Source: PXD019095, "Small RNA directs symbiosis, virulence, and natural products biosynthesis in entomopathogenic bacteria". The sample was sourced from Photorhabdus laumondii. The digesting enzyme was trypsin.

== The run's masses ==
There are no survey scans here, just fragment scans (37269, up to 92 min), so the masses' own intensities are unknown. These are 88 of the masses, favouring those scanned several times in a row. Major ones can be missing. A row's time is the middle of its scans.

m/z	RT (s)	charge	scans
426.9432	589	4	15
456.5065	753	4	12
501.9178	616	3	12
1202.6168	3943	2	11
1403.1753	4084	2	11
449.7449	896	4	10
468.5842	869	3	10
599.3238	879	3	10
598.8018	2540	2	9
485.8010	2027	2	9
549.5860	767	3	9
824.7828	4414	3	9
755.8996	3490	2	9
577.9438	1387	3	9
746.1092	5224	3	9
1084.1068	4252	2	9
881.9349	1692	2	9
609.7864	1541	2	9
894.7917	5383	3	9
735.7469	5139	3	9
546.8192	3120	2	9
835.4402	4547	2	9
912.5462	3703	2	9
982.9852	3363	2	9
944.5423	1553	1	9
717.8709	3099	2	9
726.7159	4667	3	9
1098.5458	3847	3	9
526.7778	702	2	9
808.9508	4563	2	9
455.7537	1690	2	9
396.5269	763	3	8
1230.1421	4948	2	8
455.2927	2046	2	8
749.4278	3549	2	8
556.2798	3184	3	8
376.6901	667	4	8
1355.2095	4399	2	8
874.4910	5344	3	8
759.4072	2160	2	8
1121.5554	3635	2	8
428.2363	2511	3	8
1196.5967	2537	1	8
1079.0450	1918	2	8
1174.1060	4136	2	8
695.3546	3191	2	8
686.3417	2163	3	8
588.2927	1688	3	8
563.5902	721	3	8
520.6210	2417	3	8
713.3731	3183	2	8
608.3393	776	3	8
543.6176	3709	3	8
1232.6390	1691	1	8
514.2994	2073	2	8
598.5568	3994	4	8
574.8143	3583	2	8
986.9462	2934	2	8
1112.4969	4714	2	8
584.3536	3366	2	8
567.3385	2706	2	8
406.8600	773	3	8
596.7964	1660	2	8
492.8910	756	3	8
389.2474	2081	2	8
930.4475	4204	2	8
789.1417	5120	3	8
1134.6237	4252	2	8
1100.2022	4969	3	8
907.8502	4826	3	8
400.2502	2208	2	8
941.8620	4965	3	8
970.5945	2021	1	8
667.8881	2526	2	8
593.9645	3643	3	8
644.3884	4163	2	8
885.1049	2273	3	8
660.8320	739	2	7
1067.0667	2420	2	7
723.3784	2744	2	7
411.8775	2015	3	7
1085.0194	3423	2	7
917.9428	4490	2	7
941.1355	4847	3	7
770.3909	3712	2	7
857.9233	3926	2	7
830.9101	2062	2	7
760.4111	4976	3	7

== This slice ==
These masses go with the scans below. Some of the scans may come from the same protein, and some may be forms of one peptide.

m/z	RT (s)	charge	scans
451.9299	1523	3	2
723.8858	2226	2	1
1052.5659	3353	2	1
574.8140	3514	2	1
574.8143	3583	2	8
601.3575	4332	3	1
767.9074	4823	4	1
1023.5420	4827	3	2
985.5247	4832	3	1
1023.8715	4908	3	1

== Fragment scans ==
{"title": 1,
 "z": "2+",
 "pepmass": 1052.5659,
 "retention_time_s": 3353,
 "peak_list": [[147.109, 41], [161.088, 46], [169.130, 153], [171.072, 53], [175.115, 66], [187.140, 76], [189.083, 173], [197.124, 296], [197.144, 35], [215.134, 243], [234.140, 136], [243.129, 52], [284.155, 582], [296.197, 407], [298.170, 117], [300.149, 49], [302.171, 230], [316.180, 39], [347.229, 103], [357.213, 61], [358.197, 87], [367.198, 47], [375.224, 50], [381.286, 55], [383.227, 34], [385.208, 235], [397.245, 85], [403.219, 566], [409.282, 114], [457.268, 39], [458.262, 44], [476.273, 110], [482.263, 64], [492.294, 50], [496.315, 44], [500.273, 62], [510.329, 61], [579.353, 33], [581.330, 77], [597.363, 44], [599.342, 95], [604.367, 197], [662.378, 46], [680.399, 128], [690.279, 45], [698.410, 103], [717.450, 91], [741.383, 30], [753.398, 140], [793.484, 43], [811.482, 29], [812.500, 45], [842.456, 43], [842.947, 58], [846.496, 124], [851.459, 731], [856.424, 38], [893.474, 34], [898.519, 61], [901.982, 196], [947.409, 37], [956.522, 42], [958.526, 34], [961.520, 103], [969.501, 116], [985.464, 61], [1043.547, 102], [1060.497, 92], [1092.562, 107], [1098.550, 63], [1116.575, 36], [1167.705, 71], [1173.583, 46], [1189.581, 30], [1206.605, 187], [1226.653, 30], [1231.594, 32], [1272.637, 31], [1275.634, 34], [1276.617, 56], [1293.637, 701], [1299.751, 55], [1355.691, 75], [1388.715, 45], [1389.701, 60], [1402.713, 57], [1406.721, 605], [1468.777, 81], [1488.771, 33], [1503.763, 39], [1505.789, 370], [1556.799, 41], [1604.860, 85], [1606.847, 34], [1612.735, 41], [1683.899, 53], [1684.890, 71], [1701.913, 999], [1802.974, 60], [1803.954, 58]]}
Explained peaks: 347.229 -> y(3) +LSK, 476.273 -> y(4) +E, 604.367 -> y(5) +K, 717.450 -> y(6) +I, 846.496 -> y(7) +E, 961.520 -> y(8) +D, 1092.562 -> y(9) +M, 1206.605 -> y(10) +N, 1293.637 -> y(11) +S, 1406.721 -> y(12) +I, 1505.789 -> y(13) +V, 753.398 -> y(13)(2+), 1604.860 -> y(14) +V, 1701.913 -> y(15) +P, 851.459 -> y(15)(2+), 1802.974 -> y(16) +T, 901.982 -> y(16)(2+), 958.526 -> y(17)(2+) +L, 302.171 -> b(3) +STL, 403.219 -> b(4) +T, 500.273 -> b(5) +P, 599.342 -> b(6) +V, 698.410 -> b(7) +V, 898.519 -> b(9) +IS, 458.262 -> y(4)-18, 1189.581 -> y(10)-17, 1275.634 -> y(11)-18, 1276.617 -> y(11)-17, 1388.715 -> y(12)-18, 1389.701 -> y(12)-17, 1488.771 -> y(13)-17, 1683.899 -> y(15)-18, 1684.890 -> y(15)-17, 842.456 -> y(15)-18(2+), 842.947 -> y(15)-17(2+), 893.474 -> y(16)-17(2+), 385.208 -> b(4)-18, 482.263 -> b(5)-18, 581.330 -> b(6)-18, 680.399 -> b(7)-18, 793.484 -> b(8)-18, 375.224 -> a(4), 296.197 -> internal PVV, 397.245 -> internal TPVV, 409.282 -> internal PVVI, 496.315 -> internal PVVIS, 1803.954 -> y(16) 13C
Candidates, best first:
- STLTPVVISNMDEIKELSK: near certain, 99%

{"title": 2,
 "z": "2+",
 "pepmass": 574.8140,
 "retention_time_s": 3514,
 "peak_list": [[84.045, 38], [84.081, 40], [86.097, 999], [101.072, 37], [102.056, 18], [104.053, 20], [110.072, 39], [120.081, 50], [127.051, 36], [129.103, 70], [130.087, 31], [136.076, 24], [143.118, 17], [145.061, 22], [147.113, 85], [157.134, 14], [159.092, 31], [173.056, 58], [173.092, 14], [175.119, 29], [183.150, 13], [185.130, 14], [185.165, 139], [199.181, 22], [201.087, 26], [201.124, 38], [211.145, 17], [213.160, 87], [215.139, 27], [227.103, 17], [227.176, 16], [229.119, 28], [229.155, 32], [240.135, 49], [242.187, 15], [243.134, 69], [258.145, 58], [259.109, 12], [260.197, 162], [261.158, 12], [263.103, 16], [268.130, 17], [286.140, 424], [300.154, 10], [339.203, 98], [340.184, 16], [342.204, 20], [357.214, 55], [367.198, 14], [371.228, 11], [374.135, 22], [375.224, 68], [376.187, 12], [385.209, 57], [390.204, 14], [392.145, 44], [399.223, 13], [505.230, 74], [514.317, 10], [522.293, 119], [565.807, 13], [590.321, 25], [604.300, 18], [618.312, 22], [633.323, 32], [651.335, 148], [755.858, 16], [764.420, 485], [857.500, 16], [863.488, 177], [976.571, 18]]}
Explained peaks: 147.113 -> y(1) +K, 260.197 -> y(2) +L, 375.224 -> y(3) +D, 522.293 -> y(4) +F, 651.335 -> y(5) +E, 764.420 -> y(6) +L, 863.488 -> y(7) +V, 976.571 -> y(8) +L, 173.056 -> b(2) +GD, 286.140 -> b(3) +L, 385.209 -> b(4) +V, 129.103 -> y(1)-18, 130.087 -> y(1)-17, 242.187 -> y(2)-18, 357.214 -> y(3)-18, 633.323 -> y(5)-18, 268.130 -> b(3)-18, 367.198 -> b(4)-18, 145.061 -> a(2), 258.145 -> a(3), 565.807 -> parent-18(2+), 185.165 -> internal LV-28, 201.124 -> internal DL-28, 213.160 -> internal LV, 215.139 -> internal LE-28, 229.119 -> internal DL, 243.134 -> internal LE, 263.103 -> internal FD, 342.204 -> internal VLE, 374.135 -> internal EFD-18, 376.187 -> internal FDL, 390.204 -> internal LEF, 392.145 -> internal EFD, 505.230 -> internal LEFD, 84.045 -> imm E-18, 84.081 -> imm K-17, 86.097 -> imm L/I, 102.056 -> imm E, 120.081 -> imm F
Candidates, best first:
- GDLVLEFDLK: near certain, 99%

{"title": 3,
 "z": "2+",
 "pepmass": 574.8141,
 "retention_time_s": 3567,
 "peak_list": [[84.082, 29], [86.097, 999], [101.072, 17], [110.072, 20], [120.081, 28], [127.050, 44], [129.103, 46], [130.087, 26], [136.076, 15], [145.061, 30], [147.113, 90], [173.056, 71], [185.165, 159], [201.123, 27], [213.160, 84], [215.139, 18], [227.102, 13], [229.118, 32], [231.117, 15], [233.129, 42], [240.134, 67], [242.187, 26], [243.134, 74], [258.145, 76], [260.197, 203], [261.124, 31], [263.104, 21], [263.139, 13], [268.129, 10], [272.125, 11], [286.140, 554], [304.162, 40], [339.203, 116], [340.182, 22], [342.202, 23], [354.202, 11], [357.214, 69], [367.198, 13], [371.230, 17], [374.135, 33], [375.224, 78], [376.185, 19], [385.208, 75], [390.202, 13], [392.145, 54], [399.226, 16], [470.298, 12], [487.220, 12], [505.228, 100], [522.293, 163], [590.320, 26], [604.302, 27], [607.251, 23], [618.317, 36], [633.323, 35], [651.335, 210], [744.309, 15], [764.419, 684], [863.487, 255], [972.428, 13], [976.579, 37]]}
The same precursor as scan 2. Recurring here: scan 2's y(1), y(2), y(3), y(4), y(5), y(6), y(7) and y(8).
Explained peaks: 147.113 -> y(1) +K, 260.197 -> y(2) +L, 375.224 -> y(3) +D, 522.293 -> y(4) +F, 651.335 -> y(5) +E, 764.419 -> y(6) +L, 863.487 -> y(7) +V, 976.579 -> y(8) +L, 173.056 -> b(2) +GD, 286.140 -> b(3) +L, 385.208 -> b(4) +V, 129.103 -> y(1)-18, 130.087 -> y(1)-17, 242.187 -> y(2)-18, 357.214 -> y(3)-18, 633.323 -> y(5)-18, 268.129 -> b(3)-18, 367.198 -> b(4)-18, 145.061 -> a(2), 258.145 -> a(3), 185.165 -> internal LV-28, 201.123 -> internal DL-28, 213.160 -> internal LV, 215.139 -> internal LE-28, 229.118 -> internal DL, 243.134 -> internal LE, 263.104 -> internal FD, 342.202 -> internal VLE, 374.135 -> internal EFD-18, 376.185 -> internal FDL, 390.202 -> internal LEF, 392.145 -> internal EFD, 505.228 -> internal LEFD, 84.082 -> imm K-17, 86.097 -> imm L/I, 120.081 -> imm F
Candidates, best first:
- GDLVLEFDLK: near certain, 99%

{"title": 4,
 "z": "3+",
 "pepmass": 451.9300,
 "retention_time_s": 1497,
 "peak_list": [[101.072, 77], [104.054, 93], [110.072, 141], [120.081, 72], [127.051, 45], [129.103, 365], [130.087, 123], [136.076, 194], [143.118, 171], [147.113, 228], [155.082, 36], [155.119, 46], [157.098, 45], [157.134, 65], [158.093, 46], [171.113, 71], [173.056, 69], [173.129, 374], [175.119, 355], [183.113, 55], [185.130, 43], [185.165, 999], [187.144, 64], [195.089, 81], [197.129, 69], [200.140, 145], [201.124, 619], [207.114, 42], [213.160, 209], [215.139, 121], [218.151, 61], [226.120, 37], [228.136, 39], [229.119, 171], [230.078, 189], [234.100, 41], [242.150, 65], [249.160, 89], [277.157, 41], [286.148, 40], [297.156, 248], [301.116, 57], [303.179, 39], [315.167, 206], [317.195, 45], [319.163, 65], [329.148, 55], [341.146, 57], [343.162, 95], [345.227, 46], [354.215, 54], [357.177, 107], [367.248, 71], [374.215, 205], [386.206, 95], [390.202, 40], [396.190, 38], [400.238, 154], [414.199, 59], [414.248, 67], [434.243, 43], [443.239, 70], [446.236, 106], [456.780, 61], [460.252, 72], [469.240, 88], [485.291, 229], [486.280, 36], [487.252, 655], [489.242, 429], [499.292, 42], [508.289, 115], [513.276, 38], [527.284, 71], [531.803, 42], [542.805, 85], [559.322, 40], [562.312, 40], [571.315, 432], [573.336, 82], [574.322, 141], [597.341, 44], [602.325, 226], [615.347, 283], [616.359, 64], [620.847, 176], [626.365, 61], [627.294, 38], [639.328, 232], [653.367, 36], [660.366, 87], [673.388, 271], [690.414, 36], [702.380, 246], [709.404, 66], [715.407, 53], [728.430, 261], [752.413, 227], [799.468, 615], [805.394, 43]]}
Explained peaks: 147.113 -> y(1) +K, 319.163 -> y(3) +GN(deam), 390.202 -> y(4) +A, 487.252 -> y(5) +P, 615.347 -> y(6) +K, 728.430 -> y(7) +I, 799.468 -> y(8) +A, 400.238 -> y(8)(2+), 456.780 -> y(9)(2+) +I, 485.291 -> y(10)(2+) +G, 542.805 -> y(11)(2+) +D, 571.315 -> y(12)(2+) +G, 620.847 -> y(13)(2+) +V, 213.160 -> b(2) +IV, 129.103 -> y(1)-18, 130.087 -> y(1)-17, 562.312 -> y(12)-18(2+), 185.165 -> a(2), 226.120 -> internal PAG, 230.078 -> internal GDG, 242.150 -> internal GIA, 329.148 -> internal VGDG, 341.146 -> internal PAGN(deam), 343.162 -> internal GDGI, 354.215 -> internal KPAG, 357.177 -> internal DGIA, 616.359 -> y(6) 13C
Candidates, best first:
- IVGDGIAIKPAGN(deam)K: near certain, 98%

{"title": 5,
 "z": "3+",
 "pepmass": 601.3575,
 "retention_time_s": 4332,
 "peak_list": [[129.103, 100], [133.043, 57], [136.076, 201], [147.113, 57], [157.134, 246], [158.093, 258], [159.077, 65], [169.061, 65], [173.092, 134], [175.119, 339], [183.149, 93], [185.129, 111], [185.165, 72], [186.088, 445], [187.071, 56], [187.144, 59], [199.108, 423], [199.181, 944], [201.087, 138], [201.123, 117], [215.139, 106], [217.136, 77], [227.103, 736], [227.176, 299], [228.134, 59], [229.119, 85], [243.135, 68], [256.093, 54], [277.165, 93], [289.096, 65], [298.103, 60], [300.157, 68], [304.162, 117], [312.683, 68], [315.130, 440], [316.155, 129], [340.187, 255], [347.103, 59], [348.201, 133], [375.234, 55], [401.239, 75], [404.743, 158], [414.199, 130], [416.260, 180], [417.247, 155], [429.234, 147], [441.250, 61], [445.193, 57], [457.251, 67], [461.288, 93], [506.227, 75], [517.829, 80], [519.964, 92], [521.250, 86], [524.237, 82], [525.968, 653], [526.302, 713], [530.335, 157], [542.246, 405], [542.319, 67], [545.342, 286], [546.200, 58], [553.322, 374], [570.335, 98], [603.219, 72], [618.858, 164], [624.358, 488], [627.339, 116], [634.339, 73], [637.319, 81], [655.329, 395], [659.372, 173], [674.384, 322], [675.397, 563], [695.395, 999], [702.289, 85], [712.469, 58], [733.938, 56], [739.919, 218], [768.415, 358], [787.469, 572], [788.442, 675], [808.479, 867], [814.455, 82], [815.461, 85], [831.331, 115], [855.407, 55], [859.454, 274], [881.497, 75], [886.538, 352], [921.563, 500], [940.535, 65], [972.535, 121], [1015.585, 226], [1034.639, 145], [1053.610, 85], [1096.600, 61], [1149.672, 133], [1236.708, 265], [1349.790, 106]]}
Explained peaks: 175.119 -> y(1) +R, 416.260 -> y(3) +QL, 553.322 -> y(4) +H, 277.165 -> y(4)(2+), 624.358 -> y(5) +A, 312.683 -> y(5)(2+), 695.395 -> y(6) +A, 348.201 -> y(6)(2+), 808.479 -> y(7) +I, 404.743 -> y(7)(2+), 921.563 -> y(8) +I, 461.288 -> y(8)(2+), 1034.639 -> y(9) +I, 517.829 -> y(9)(2+), 1149.672 -> y(10) +D, 1236.708 -> y(11) +S, 618.858 -> y(11)(2+), 1349.790 -> y(12) +L, 675.397 -> y(12)(2+), 739.919 -> y(13)(2+) +E, 788.442 -> y(14)(2+) +P, 525.968 -> y(14)(3+), 227.176 -> b(2) +LL, 768.415 -> b(7), 881.497 -> b(8) +I, 158.093 -> y(1)-17, 199.181 -> a(2), 157.134 -> internal IA-28, 185.129 -> internal IA, 199.108 -> internal PE-28, 201.123 -> internal LS, 215.139 -> internal EL-28, 227.103 -> internal PE, 229.119 -> internal DI, 243.135 -> internal EL, 316.155 -> internal LSD, 340.187 -> internal LPE, 429.234 -> internal LSDI, 445.193 -> internal ELSD, 542.246 -> internal PELSD, 655.329 -> internal PELSDI, 526.302 -> y(14)(3+) 13C
Candidates, best first:
- LLPELSDIIIAAHQLR: near certain, 99%
Another precursor seems to contribute: DAC(cam)QAGVELAEELLER (3+), giving 187.071 -> b(2), 304.162 -> y(2), 347.103 -> b(3), 417.247 -> y(3), 530.335 -> y(4), 546.200 -> b(5), 603.219 -> b(6), 659.372 -> y(5), 702.289 -> b(7), 831.331 -> b(8), 859.454 -> y(7), 972.535 -> y(8)

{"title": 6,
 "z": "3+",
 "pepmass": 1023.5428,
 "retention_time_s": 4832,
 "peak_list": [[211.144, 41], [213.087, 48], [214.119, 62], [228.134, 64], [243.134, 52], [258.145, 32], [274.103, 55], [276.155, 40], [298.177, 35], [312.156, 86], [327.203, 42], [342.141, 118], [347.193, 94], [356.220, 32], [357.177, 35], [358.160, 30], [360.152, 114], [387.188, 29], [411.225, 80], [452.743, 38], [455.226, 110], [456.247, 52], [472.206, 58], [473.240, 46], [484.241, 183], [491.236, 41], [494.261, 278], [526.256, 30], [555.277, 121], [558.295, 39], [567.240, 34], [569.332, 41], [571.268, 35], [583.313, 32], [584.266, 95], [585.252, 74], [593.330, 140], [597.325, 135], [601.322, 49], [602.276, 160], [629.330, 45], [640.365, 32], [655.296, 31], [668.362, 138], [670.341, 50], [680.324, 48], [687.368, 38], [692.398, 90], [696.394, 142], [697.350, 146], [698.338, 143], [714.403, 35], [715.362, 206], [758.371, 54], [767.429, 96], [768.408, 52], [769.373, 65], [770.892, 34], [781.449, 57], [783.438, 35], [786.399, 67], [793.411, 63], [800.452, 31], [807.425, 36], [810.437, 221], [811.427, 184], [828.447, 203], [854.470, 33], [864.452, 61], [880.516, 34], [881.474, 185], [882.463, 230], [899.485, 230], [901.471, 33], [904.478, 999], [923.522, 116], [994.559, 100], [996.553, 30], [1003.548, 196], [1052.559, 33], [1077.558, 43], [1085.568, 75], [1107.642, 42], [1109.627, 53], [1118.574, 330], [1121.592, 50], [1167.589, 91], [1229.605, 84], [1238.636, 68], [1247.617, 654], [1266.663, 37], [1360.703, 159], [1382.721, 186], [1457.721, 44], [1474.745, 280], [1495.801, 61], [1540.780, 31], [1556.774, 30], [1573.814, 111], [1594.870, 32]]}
Explained peaks: 276.155 -> y(2) +EK, 347.193 -> y(3) +A, 494.261 -> y(4) +F, 593.330 -> y(5) +V, 692.398 -> y(6) +V, 807.425 -> y(7) +D, 904.478 -> y(8) +P, 452.743 -> y(8)(2+), 1003.548 -> y(9) +V, 1118.574 -> y(10) +D, 1247.617 -> y(11) +E, 1360.703 -> y(12) +I, 1474.745 -> y(13) +N, 1573.814 -> y(14) +V, 1085.568 -> y(20)(2+), 360.152 -> b(4), 473.240 -> b(5) +I, 602.276 -> b(6) +E, 715.362 -> b(7) +I, 828.447 -> b(8) +I, 899.485 -> b(9) +A, 1109.627 -> b(11) +PL, 1382.721 -> b(14) +SGE, 1495.801 -> b(15) +I, 1594.870 -> b(16) +V, 258.145 -> y(2)-18, 1229.605 -> y(11)-18, 1457.721 -> y(13)-17, 1556.774 -> y(14)-17, 342.141 -> b(4)-18, 455.226 -> b(5)-18, 584.266 -> b(6)-18, 585.252 -> b(6)-17, 697.350 -> b(7)-18, 698.338 -> b(7)-17, 810.437 -> b(8)-18, 811.427 -> b(8)-17, 881.474 -> b(9)-18, 882.463 -> b(9)-17, 687.368 -> a(7), 800.452 -> a(8), 211.144 -> internal PL, 213.087 -> internal PD, 214.119 -> internal VN, 228.134 -> internal NI, 243.134 -> internal IE, 274.103 -> internal SGE, 298.177 -> internal PLS, 312.156 -> internal DVP, 327.203 -> internal IVN, 356.220 -> internal IEI, 357.177 -> internal NIE, 358.160 -> internal IED, 387.188 -> internal LSGE, 411.225 -> internal VPDV, 456.247 -> internal EIVN, 472.206 -> internal NIED, 484.241 -> internal PLSGE, 558.295 -> internal PDVVF, 597.325 -> internal PLSGEI, 629.330 -> internal PDVVFA
Candidates, best first:
- NSGTIEIIAPLSGEIVNIEDVPDVVFAEK: near certain, 99%

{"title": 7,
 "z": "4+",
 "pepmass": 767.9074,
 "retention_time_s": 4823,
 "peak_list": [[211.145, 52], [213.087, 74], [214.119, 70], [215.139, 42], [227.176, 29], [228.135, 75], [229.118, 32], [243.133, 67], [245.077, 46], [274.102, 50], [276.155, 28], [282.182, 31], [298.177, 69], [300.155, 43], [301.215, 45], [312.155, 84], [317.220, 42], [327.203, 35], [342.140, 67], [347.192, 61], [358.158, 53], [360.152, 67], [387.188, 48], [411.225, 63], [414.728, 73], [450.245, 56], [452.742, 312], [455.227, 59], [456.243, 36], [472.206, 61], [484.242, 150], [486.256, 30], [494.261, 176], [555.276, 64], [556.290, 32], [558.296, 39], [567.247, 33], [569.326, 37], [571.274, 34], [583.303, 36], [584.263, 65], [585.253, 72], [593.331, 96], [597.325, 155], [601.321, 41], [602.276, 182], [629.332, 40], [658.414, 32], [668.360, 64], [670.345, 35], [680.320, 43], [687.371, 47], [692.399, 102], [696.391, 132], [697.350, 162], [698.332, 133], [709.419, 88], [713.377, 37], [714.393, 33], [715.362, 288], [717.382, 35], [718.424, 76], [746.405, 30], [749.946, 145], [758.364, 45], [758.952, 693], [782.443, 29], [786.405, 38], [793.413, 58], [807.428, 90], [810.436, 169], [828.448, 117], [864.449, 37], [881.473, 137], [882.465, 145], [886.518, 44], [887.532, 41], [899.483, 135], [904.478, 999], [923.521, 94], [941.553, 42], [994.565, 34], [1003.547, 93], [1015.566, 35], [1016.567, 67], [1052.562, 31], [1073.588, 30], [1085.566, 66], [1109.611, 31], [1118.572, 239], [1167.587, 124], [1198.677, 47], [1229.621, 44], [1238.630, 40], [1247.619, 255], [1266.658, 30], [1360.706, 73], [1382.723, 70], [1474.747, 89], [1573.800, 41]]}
Same neutral mass as scan 6, at another charge and at about the same time. The peaks in common include that scan's y(8)(2+), y(9), y(10), y(11), y(12), y(13), y(14) and y(20)(2+).
Explained peaks: 276.155 -> y(2) +EK, 347.192 -> y(3) +A, 494.261 -> y(4) +F, 593.331 -> y(5) +V, 692.399 -> y(6) +V, 807.428 -> y(7) +D, 904.478 -> y(8) +P, 452.742 -> y(8)(2+), 1003.547 -> y(9) +V, 1118.572 -> y(10) +D, 1247.619 -> y(11) +E, 1360.706 -> y(12) +I, 1474.747 -> y(13) +N, 1573.800 -> y(14) +V, 1085.566 -> y(20)(2+), 360.152 -> b(4), 602.276 -> b(6) +IE, 715.362 -> b(7) +I, 828.448 -> b(8) +I, 899.483 -> b(9) +A, 1109.611 -> b(11) +PL, 1382.723 -> b(14) +SGE, 342.140 -> b(4)-18, 455.227 -> b(5)-18, 584.263 -> b(6)-18, 585.253 -> b(6)-17, 697.350 -> b(7)-18, 698.332 -> b(7)-17, 810.436 -> b(8)-18, 881.473 -> b(9)-18, 882.465 -> b(9)-17, 687.371 -> a(7), 211.145 -> internal PL, 213.087 -> internal PD, 214.119 -> internal VN, 215.139 -> internal TI, 227.176 -> internal II, 228.135 -> internal NI, 243.133 -> internal IE, 245.077 -> internal ED, 274.102 -> internal SGE, 282.182 -> internal IAP, 298.177 -> internal PLS, 300.155 -> internal GEI, 312.155 -> internal DVP, 327.203 -> internal IVN, 358.158 -> internal IED, 387.188 -> internal LSGE, 411.225 -> internal VPDV, 456.243 -> internal EIVN, 472.206 -> internal NIED, 484.242 -> internal PLSGE, 558.296 -> internal PDVVF, 597.325 -> internal PLSGEI, 629.332 -> internal PDVVFA
Candidates, best first:
- NSGTIEIIAPLSGEIVNIEDVPDVVFAEK: near certain, 99%

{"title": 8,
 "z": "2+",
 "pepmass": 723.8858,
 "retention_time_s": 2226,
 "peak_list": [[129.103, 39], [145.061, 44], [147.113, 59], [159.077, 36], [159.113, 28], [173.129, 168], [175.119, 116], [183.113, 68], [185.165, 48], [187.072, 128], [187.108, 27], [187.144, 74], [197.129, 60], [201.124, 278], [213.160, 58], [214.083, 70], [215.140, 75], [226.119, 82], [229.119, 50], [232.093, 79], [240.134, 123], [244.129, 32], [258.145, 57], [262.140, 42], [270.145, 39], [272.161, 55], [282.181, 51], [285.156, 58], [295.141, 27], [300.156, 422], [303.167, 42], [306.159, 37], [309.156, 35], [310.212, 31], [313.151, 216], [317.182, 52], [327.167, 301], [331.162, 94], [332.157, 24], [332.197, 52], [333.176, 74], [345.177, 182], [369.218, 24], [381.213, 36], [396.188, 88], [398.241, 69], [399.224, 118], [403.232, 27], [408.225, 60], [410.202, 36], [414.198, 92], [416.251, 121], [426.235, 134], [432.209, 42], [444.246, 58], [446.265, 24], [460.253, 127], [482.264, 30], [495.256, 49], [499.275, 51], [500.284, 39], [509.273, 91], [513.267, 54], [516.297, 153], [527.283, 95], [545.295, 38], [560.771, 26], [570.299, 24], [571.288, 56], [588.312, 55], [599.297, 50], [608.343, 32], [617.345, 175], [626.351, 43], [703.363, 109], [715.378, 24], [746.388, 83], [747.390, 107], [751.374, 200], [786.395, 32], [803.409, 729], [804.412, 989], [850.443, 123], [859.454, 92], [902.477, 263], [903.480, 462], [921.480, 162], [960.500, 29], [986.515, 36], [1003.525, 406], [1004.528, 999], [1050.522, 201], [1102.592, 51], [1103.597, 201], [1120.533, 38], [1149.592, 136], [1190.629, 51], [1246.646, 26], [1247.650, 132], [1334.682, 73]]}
Explained peaks: 175.119 -> y(1) +R, 306.159 -> y(2) +M, 516.297 -> y(4) +PI, 617.345 -> y(5) +T, 746.388 -> y(6) +E, 803.409 -> y(7) +G, 902.477 -> y(8) +V, 1003.525 -> y(9) +T, 1102.592 -> y(10) +V, 1246.646 -> y(12) +GS, 201.124 -> b(2) +LS, 258.145 -> b(3) +G, 345.177 -> b(4) +S, 444.246 -> b(5) +V, 545.295 -> b(6) +T, 499.275 -> y(4)-17, 183.113 -> b(2)-18, 240.134 -> b(3)-18, 327.167 -> b(4)-18, 426.235 -> b(5)-18, 527.283 -> b(6)-18, 626.351 -> b(7)-18, 173.129 -> a(2), 317.182 -> a(4), 416.251 -> a(5), 715.378 -> parent-17(2+), 214.083 -> internal SGS-18, 226.119 -> internal GSV-18, 232.093 -> internal SGS, 244.129 -> internal GSV, 331.162 -> internal SGSV
Candidates, best first:
- LSGSVTVGETPIMR: near certain, 99%
Another precursor seems to contribute: DAIVEAVYQGAGQK (2+), giving 147.113 -> y(1), 187.072 -> b(2), 300.156 -> b(3), 332.197 -> y(3), 399.224 -> b(4), 403.232 -> y(4), 460.253 -> y(5), 588.312 -> y(6), 599.297 -> b(6), 751.374 -> y(7), 850.443 -> y(8), 921.480 -> y(9), 1050.522 -> y(10), 1149.592 -> y(11)

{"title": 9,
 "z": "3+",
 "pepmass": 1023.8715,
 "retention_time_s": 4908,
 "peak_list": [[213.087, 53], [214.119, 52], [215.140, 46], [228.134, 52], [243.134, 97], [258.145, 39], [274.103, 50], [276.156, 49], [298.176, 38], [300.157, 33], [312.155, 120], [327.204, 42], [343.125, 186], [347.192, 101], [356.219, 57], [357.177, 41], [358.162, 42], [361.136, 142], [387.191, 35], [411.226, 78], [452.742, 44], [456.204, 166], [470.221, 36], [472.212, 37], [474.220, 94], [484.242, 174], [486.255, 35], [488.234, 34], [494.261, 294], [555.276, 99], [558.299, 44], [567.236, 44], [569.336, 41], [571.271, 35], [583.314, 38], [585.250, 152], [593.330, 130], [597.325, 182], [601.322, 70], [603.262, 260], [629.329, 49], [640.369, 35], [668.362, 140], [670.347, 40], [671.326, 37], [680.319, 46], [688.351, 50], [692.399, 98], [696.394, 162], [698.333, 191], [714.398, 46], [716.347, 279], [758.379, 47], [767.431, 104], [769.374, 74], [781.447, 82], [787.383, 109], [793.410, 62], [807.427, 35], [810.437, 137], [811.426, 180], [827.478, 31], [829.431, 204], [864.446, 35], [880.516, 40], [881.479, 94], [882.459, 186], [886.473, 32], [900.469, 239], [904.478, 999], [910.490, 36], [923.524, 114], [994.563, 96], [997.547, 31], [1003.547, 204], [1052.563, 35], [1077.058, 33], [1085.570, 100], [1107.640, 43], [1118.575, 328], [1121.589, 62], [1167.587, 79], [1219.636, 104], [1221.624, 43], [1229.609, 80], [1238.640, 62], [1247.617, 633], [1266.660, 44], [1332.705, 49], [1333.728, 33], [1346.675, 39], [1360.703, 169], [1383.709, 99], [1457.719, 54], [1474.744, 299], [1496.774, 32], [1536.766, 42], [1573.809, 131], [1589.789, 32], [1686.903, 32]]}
Against scan 6, the neutral mass is about 0.99 Da heavier. The peaks in common include scan 6's y(8)(2+), y(9), y(10), y(11), y(12), y(13), y(14) and y(20)(2+). Moved by the same mass: scan 6's b(4) to 361.136, b(5) to 474.220, b(6) to 603.262, b(7) to 716.347, b(8) to 829.431.
Explained peaks: 276.156 -> y(2) +EK, 347.192 -> y(3) +A, 494.261 -> y(4) +F, 593.330 -> y(5) +V, 692.399 -> y(6) +V, 807.427 -> y(7) +D, 904.478 -> y(8) +P, 452.742 -> y(8)(2+), 1003.547 -> y(9) +V, 1118.575 -> y(10) +D, 1247.617 -> y(11) +E, 1360.703 -> y(12) +I, 1474.744 -> y(13) +N, 1573.809 -> y(14) +V, 1686.903 -> y(15) +I, 1085.570 -> y(20)(2+), 361.136 -> b(4), 474.220 -> b(5) +I, 603.262 -> b(6) +E, 716.347 -> b(7) +I, 829.431 -> b(8) +I, 900.469 -> b(9) +A, 1383.709 -> b(14), 1496.774 -> b(15) +I, 258.145 -> y(2)-18, 886.473 -> y(8)-18, 1229.609 -> y(11)-18, 1457.719 -> y(13)-17, 1077.058 -> y(20)-17(2+), 343.125 -> b(4)-18, 585.250 -> b(6)-18, 698.333 -> b(7)-18, 811.426 -> b(8)-18, 882.459 -> b(9)-18, 688.351 -> a(7), 213.087 -> internal PD, 214.119 -> internal VN, 215.140 -> internal TI, 228.134 -> internal NI, 243.134 -> internal IE, 274.103 -> internal SGE, 298.176 -> internal PLS, 300.157 -> internal GEI, 312.155 -> internal DVP, 327.204 -> internal IVN, 356.219 -> internal IEI, 357.177 -> internal NIE, 358.162 -> internal IED, 387.191 -> internal LSGE, 411.226 -> internal VPDV, 484.242 -> internal PLSGE, 558.299 -> internal PDVVF, 597.325 -> internal PLSGEI, 629.329 -> internal PDVVFA
Candidates, best first:
- N(deam)SGTIEIIAPLSGEIVNIEDVPDVVFAEK: near certain, 99%

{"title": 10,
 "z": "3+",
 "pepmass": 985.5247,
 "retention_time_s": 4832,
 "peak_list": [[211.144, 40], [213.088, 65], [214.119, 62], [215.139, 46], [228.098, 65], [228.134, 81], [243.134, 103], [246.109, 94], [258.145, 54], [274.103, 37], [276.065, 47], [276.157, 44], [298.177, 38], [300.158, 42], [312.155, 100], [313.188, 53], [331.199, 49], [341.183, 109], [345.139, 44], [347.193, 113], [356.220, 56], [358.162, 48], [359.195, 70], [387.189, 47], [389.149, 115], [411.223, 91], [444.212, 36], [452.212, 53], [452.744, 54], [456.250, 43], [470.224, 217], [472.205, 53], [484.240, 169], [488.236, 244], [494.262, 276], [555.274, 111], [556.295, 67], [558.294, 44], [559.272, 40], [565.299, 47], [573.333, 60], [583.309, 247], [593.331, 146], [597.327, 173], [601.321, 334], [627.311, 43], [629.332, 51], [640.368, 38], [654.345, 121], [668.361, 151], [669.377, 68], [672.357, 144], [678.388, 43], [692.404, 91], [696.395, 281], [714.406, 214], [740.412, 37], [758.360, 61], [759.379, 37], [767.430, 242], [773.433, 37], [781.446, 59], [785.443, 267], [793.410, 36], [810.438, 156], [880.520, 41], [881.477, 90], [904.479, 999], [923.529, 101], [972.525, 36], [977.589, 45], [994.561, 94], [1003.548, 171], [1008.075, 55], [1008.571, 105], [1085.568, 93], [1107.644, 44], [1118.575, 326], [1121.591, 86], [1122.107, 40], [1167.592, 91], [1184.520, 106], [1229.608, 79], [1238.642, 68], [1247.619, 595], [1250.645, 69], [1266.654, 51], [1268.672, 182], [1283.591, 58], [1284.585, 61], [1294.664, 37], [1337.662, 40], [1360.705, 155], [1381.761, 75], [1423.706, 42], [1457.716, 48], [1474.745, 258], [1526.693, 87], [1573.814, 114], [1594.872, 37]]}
Against scan 7, the neutral mass is about 114.05 Da lighter. Shared peaks include scan 7's y(8)(2+), y(9), y(10), y(11), y(12), y(13), y(14) and y(20)(2+). Shifted by that mass: that scan's b(4) to 246.109 (b(3) here), b(6) to 488.236 (b(5) here), b(7) to 601.321 (b(6) here), b(8) to 714.406 (b(7) here), b(9) to 785.443 (b(8) here).
Explained peaks: 276.157 -> y(2) +EK, 347.193 -> y(3) +A, 494.262 -> y(4) +F, 593.331 -> y(5) +V, 692.404 -> y(6) +V, 904.479 -> y(8) +PD, 452.744 -> y(8)(2+), 1003.548 -> y(9) +V, 1118.575 -> y(10) +D, 1247.619 -> y(11) +E, 1360.705 -> y(12) +I, 1474.745 -> y(13) +N, 1573.814 -> y(14) +V, 1085.568 -> y(20)(2+), 246.109 -> b(3) +SGT, 359.195 -> b(4) +I, 488.236 -> b(5) +E, 601.321 -> b(6) +I, 714.406 -> b(7) +I, 785.443 -> b(8) +A, 1268.672 -> b(13), 1381.761 -> b(14) +I, 1594.872 -> b(16) +VN, 258.145 -> y(2)-18, 1229.608 -> y(11)-18, 1457.716 -> y(13)-17, 228.098 -> b(3)-18, 341.183 -> b(4)-18, 470.224 -> b(5)-18, 583.309 -> b(6)-18, 696.395 -> b(7)-18, 767.430 -> b(8)-18, 331.199 -> a(4), 573.333 -> a(6), 211.144 -> internal PL, 213.088 -> internal PD, 214.119 -> internal VN, 215.139 -> internal TI, 228.134 -> internal NI, 243.134 -> internal IE, 274.103 -> internal SGE, 298.177 -> internal PLS, 300.158 -> internal GEI, 312.155 -> internal DVP, 356.220 -> internal IEI, 358.162 -> internal IED, 387.189 -> internal LSGE, 411.223 -> internal VPDV, 456.250 -> internal EIVN, 472.205 -> internal NIED, 484.240 -> internal PLSGE, 558.294 -> internal PDVVF, 597.327 -> internal PLSGEI, 629.332 -> internal PDVVFA
Candidates, best first:
- SGTIEIIAPLSGEIVNIEDVPDVVFAEK: near certain, 99%

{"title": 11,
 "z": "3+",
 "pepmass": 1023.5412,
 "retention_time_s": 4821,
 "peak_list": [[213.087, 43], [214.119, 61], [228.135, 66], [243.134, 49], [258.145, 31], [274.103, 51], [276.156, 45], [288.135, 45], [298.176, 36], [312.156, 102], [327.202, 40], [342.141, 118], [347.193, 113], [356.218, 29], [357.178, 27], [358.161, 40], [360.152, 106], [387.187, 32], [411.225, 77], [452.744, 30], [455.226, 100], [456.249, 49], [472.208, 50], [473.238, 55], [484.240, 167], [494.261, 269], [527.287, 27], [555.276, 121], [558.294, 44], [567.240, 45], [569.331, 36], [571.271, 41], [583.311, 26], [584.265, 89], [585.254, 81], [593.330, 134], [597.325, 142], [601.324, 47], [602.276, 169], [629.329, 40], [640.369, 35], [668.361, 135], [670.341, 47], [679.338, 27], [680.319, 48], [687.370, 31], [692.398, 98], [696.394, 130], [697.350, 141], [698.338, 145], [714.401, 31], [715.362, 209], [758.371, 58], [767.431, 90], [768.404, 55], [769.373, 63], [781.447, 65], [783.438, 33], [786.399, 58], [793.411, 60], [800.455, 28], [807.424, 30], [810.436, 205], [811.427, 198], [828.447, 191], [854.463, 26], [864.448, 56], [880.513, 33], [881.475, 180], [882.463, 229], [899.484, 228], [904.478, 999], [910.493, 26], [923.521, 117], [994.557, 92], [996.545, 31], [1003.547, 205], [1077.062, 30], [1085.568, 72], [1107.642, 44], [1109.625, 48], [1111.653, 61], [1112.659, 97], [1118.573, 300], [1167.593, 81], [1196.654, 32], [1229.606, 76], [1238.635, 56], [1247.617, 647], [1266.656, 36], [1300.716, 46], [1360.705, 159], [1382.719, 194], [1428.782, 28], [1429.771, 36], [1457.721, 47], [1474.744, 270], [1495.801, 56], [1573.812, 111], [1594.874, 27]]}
The same neutral mass as scan 7, at another charge and at about the same time. The peaks in common include that scan's y(8)(2+), y(9), y(10), y(11), y(12), y(13), y(14) and y(20)(2+).
Explained peaks: 276.156 -> y(2) +EK, 347.193 -> y(3) +A, 494.261 -> y(4) +F, 593.330 -> y(5) +V, 692.398 -> y(6) +V, 807.424 -> y(7) +D, 904.478 -> y(8) +P, 452.744 -> y(8)(2+), 1003.547 -> y(9) +V, 1118.573 -> y(10) +D, 1247.617 -> y(11) +E, 1360.705 -> y(12) +I, 1474.744 -> y(13) +N, 1573.812 -> y(14) +V, 1085.568 -> y(20)(2+), 360.152 -> b(4), 473.238 -> b(5) +I, 602.276 -> b(6) +E, 715.362 -> b(7) +I, 828.447 -> b(8) +I, 899.484 -> b(9) +A, 996.545 -> b(10) +P, 1109.625 -> b(11) +L, 1196.654 -> b(12) +S, 1382.719 -> b(14) +GE, 1495.801 -> b(15) +I, 1594.874 -> b(16) +V, 258.145 -> y(2)-18, 1229.606 -> y(11)-18, 1457.721 -> y(13)-17, 1077.062 -> y(20)-17(2+), 342.141 -> b(4)-18, 455.226 -> b(5)-18, 584.265 -> b(6)-18, 585.254 -> b(6)-17, 697.350 -> b(7)-18, 698.338 -> b(7)-17, 810.436 -> b(8)-18, 811.427 -> b(8)-17, 881.475 -> b(9)-18, 882.463 -> b(9)-17, 687.370 -> a(7), 800.455 -> a(8), 213.087 -> internal PD, 214.119 -> internal VN, 228.135 -> internal NI, 243.134 -> internal IE, 274.103 -> internal SGE, 298.176 -> internal PLS, 312.156 -> internal DVP, 327.202 -> internal IVN, 356.218 -> internal IEI, 357.178 -> internal NIE, 358.161 -> internal IED, 387.187 -> internal LSGE, 411.225 -> internal VPDV, 456.249 -> internal EIVN, 472.208 -> internal NIED, 484.240 -> internal PLSGE, 558.294 -> internal PDVVF, 597.325 -> internal PLSGEI, 629.329 -> internal PDVVFA
Candidates, best first:
- NSGTIEIIAPLSGEIVNIEDVPDVVFAEK: near certain, 99%

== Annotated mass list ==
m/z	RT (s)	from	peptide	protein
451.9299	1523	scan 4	IVGDGIAIKPAGN(deam)K	PTS system glucose-specific EIIA component (A0A6L9JFR7)
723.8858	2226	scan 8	LSGSVTVGETPIMR	PTS system glucose-specific EIIA component (A0A6L9JFR7)
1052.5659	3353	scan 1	STLTPVVISNMDEIKELSK	PTS system glucose-specific EIIA component (A0A6L9JFR7)
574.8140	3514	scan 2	GDLVLEFDLK	PTS system glucose-specific EIIA component (A0A6L9JFR7)
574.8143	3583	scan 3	GDLVLEFDLK	PTS system glucose-specific EIIA component (A0A6L9JFR7)
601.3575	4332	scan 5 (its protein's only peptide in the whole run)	LLPELSDIIIAAHQLR	fruK (rests on one peptide)
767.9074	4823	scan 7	NSGTIEIIAPLSGEIVNIEDVPDVVFAEK	PTS system glucose-specific EIIA component (A0A6L9JFR7)
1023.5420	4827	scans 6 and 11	NSGTIEIIAPLSGEIVNIEDVPDVVFAEK	PTS system glucose-specific EIIA component (A0A6L9JFR7)
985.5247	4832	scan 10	SGTIEIIAPLSGEIVNIEDVPDVVFAEK	PTS system glucose-specific EIIA component (A0A6L9JFR7)
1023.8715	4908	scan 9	N(deam)SGTIEIIAPLSGEIVNIEDVPDVVFAEK	PTS system glucose-specific EIIA component (A0A6L9JFR7)

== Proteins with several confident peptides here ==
- Scans 1, 2, 3, 4, 6, 7, 8, 9, 10 and 11: 6 peptides of PTS system glucose-specific EIIA component (GPY51_03000, A0A6L9JFR7). These scans cover residues 17-59, 117-126 and 134-166 of its 169 residues.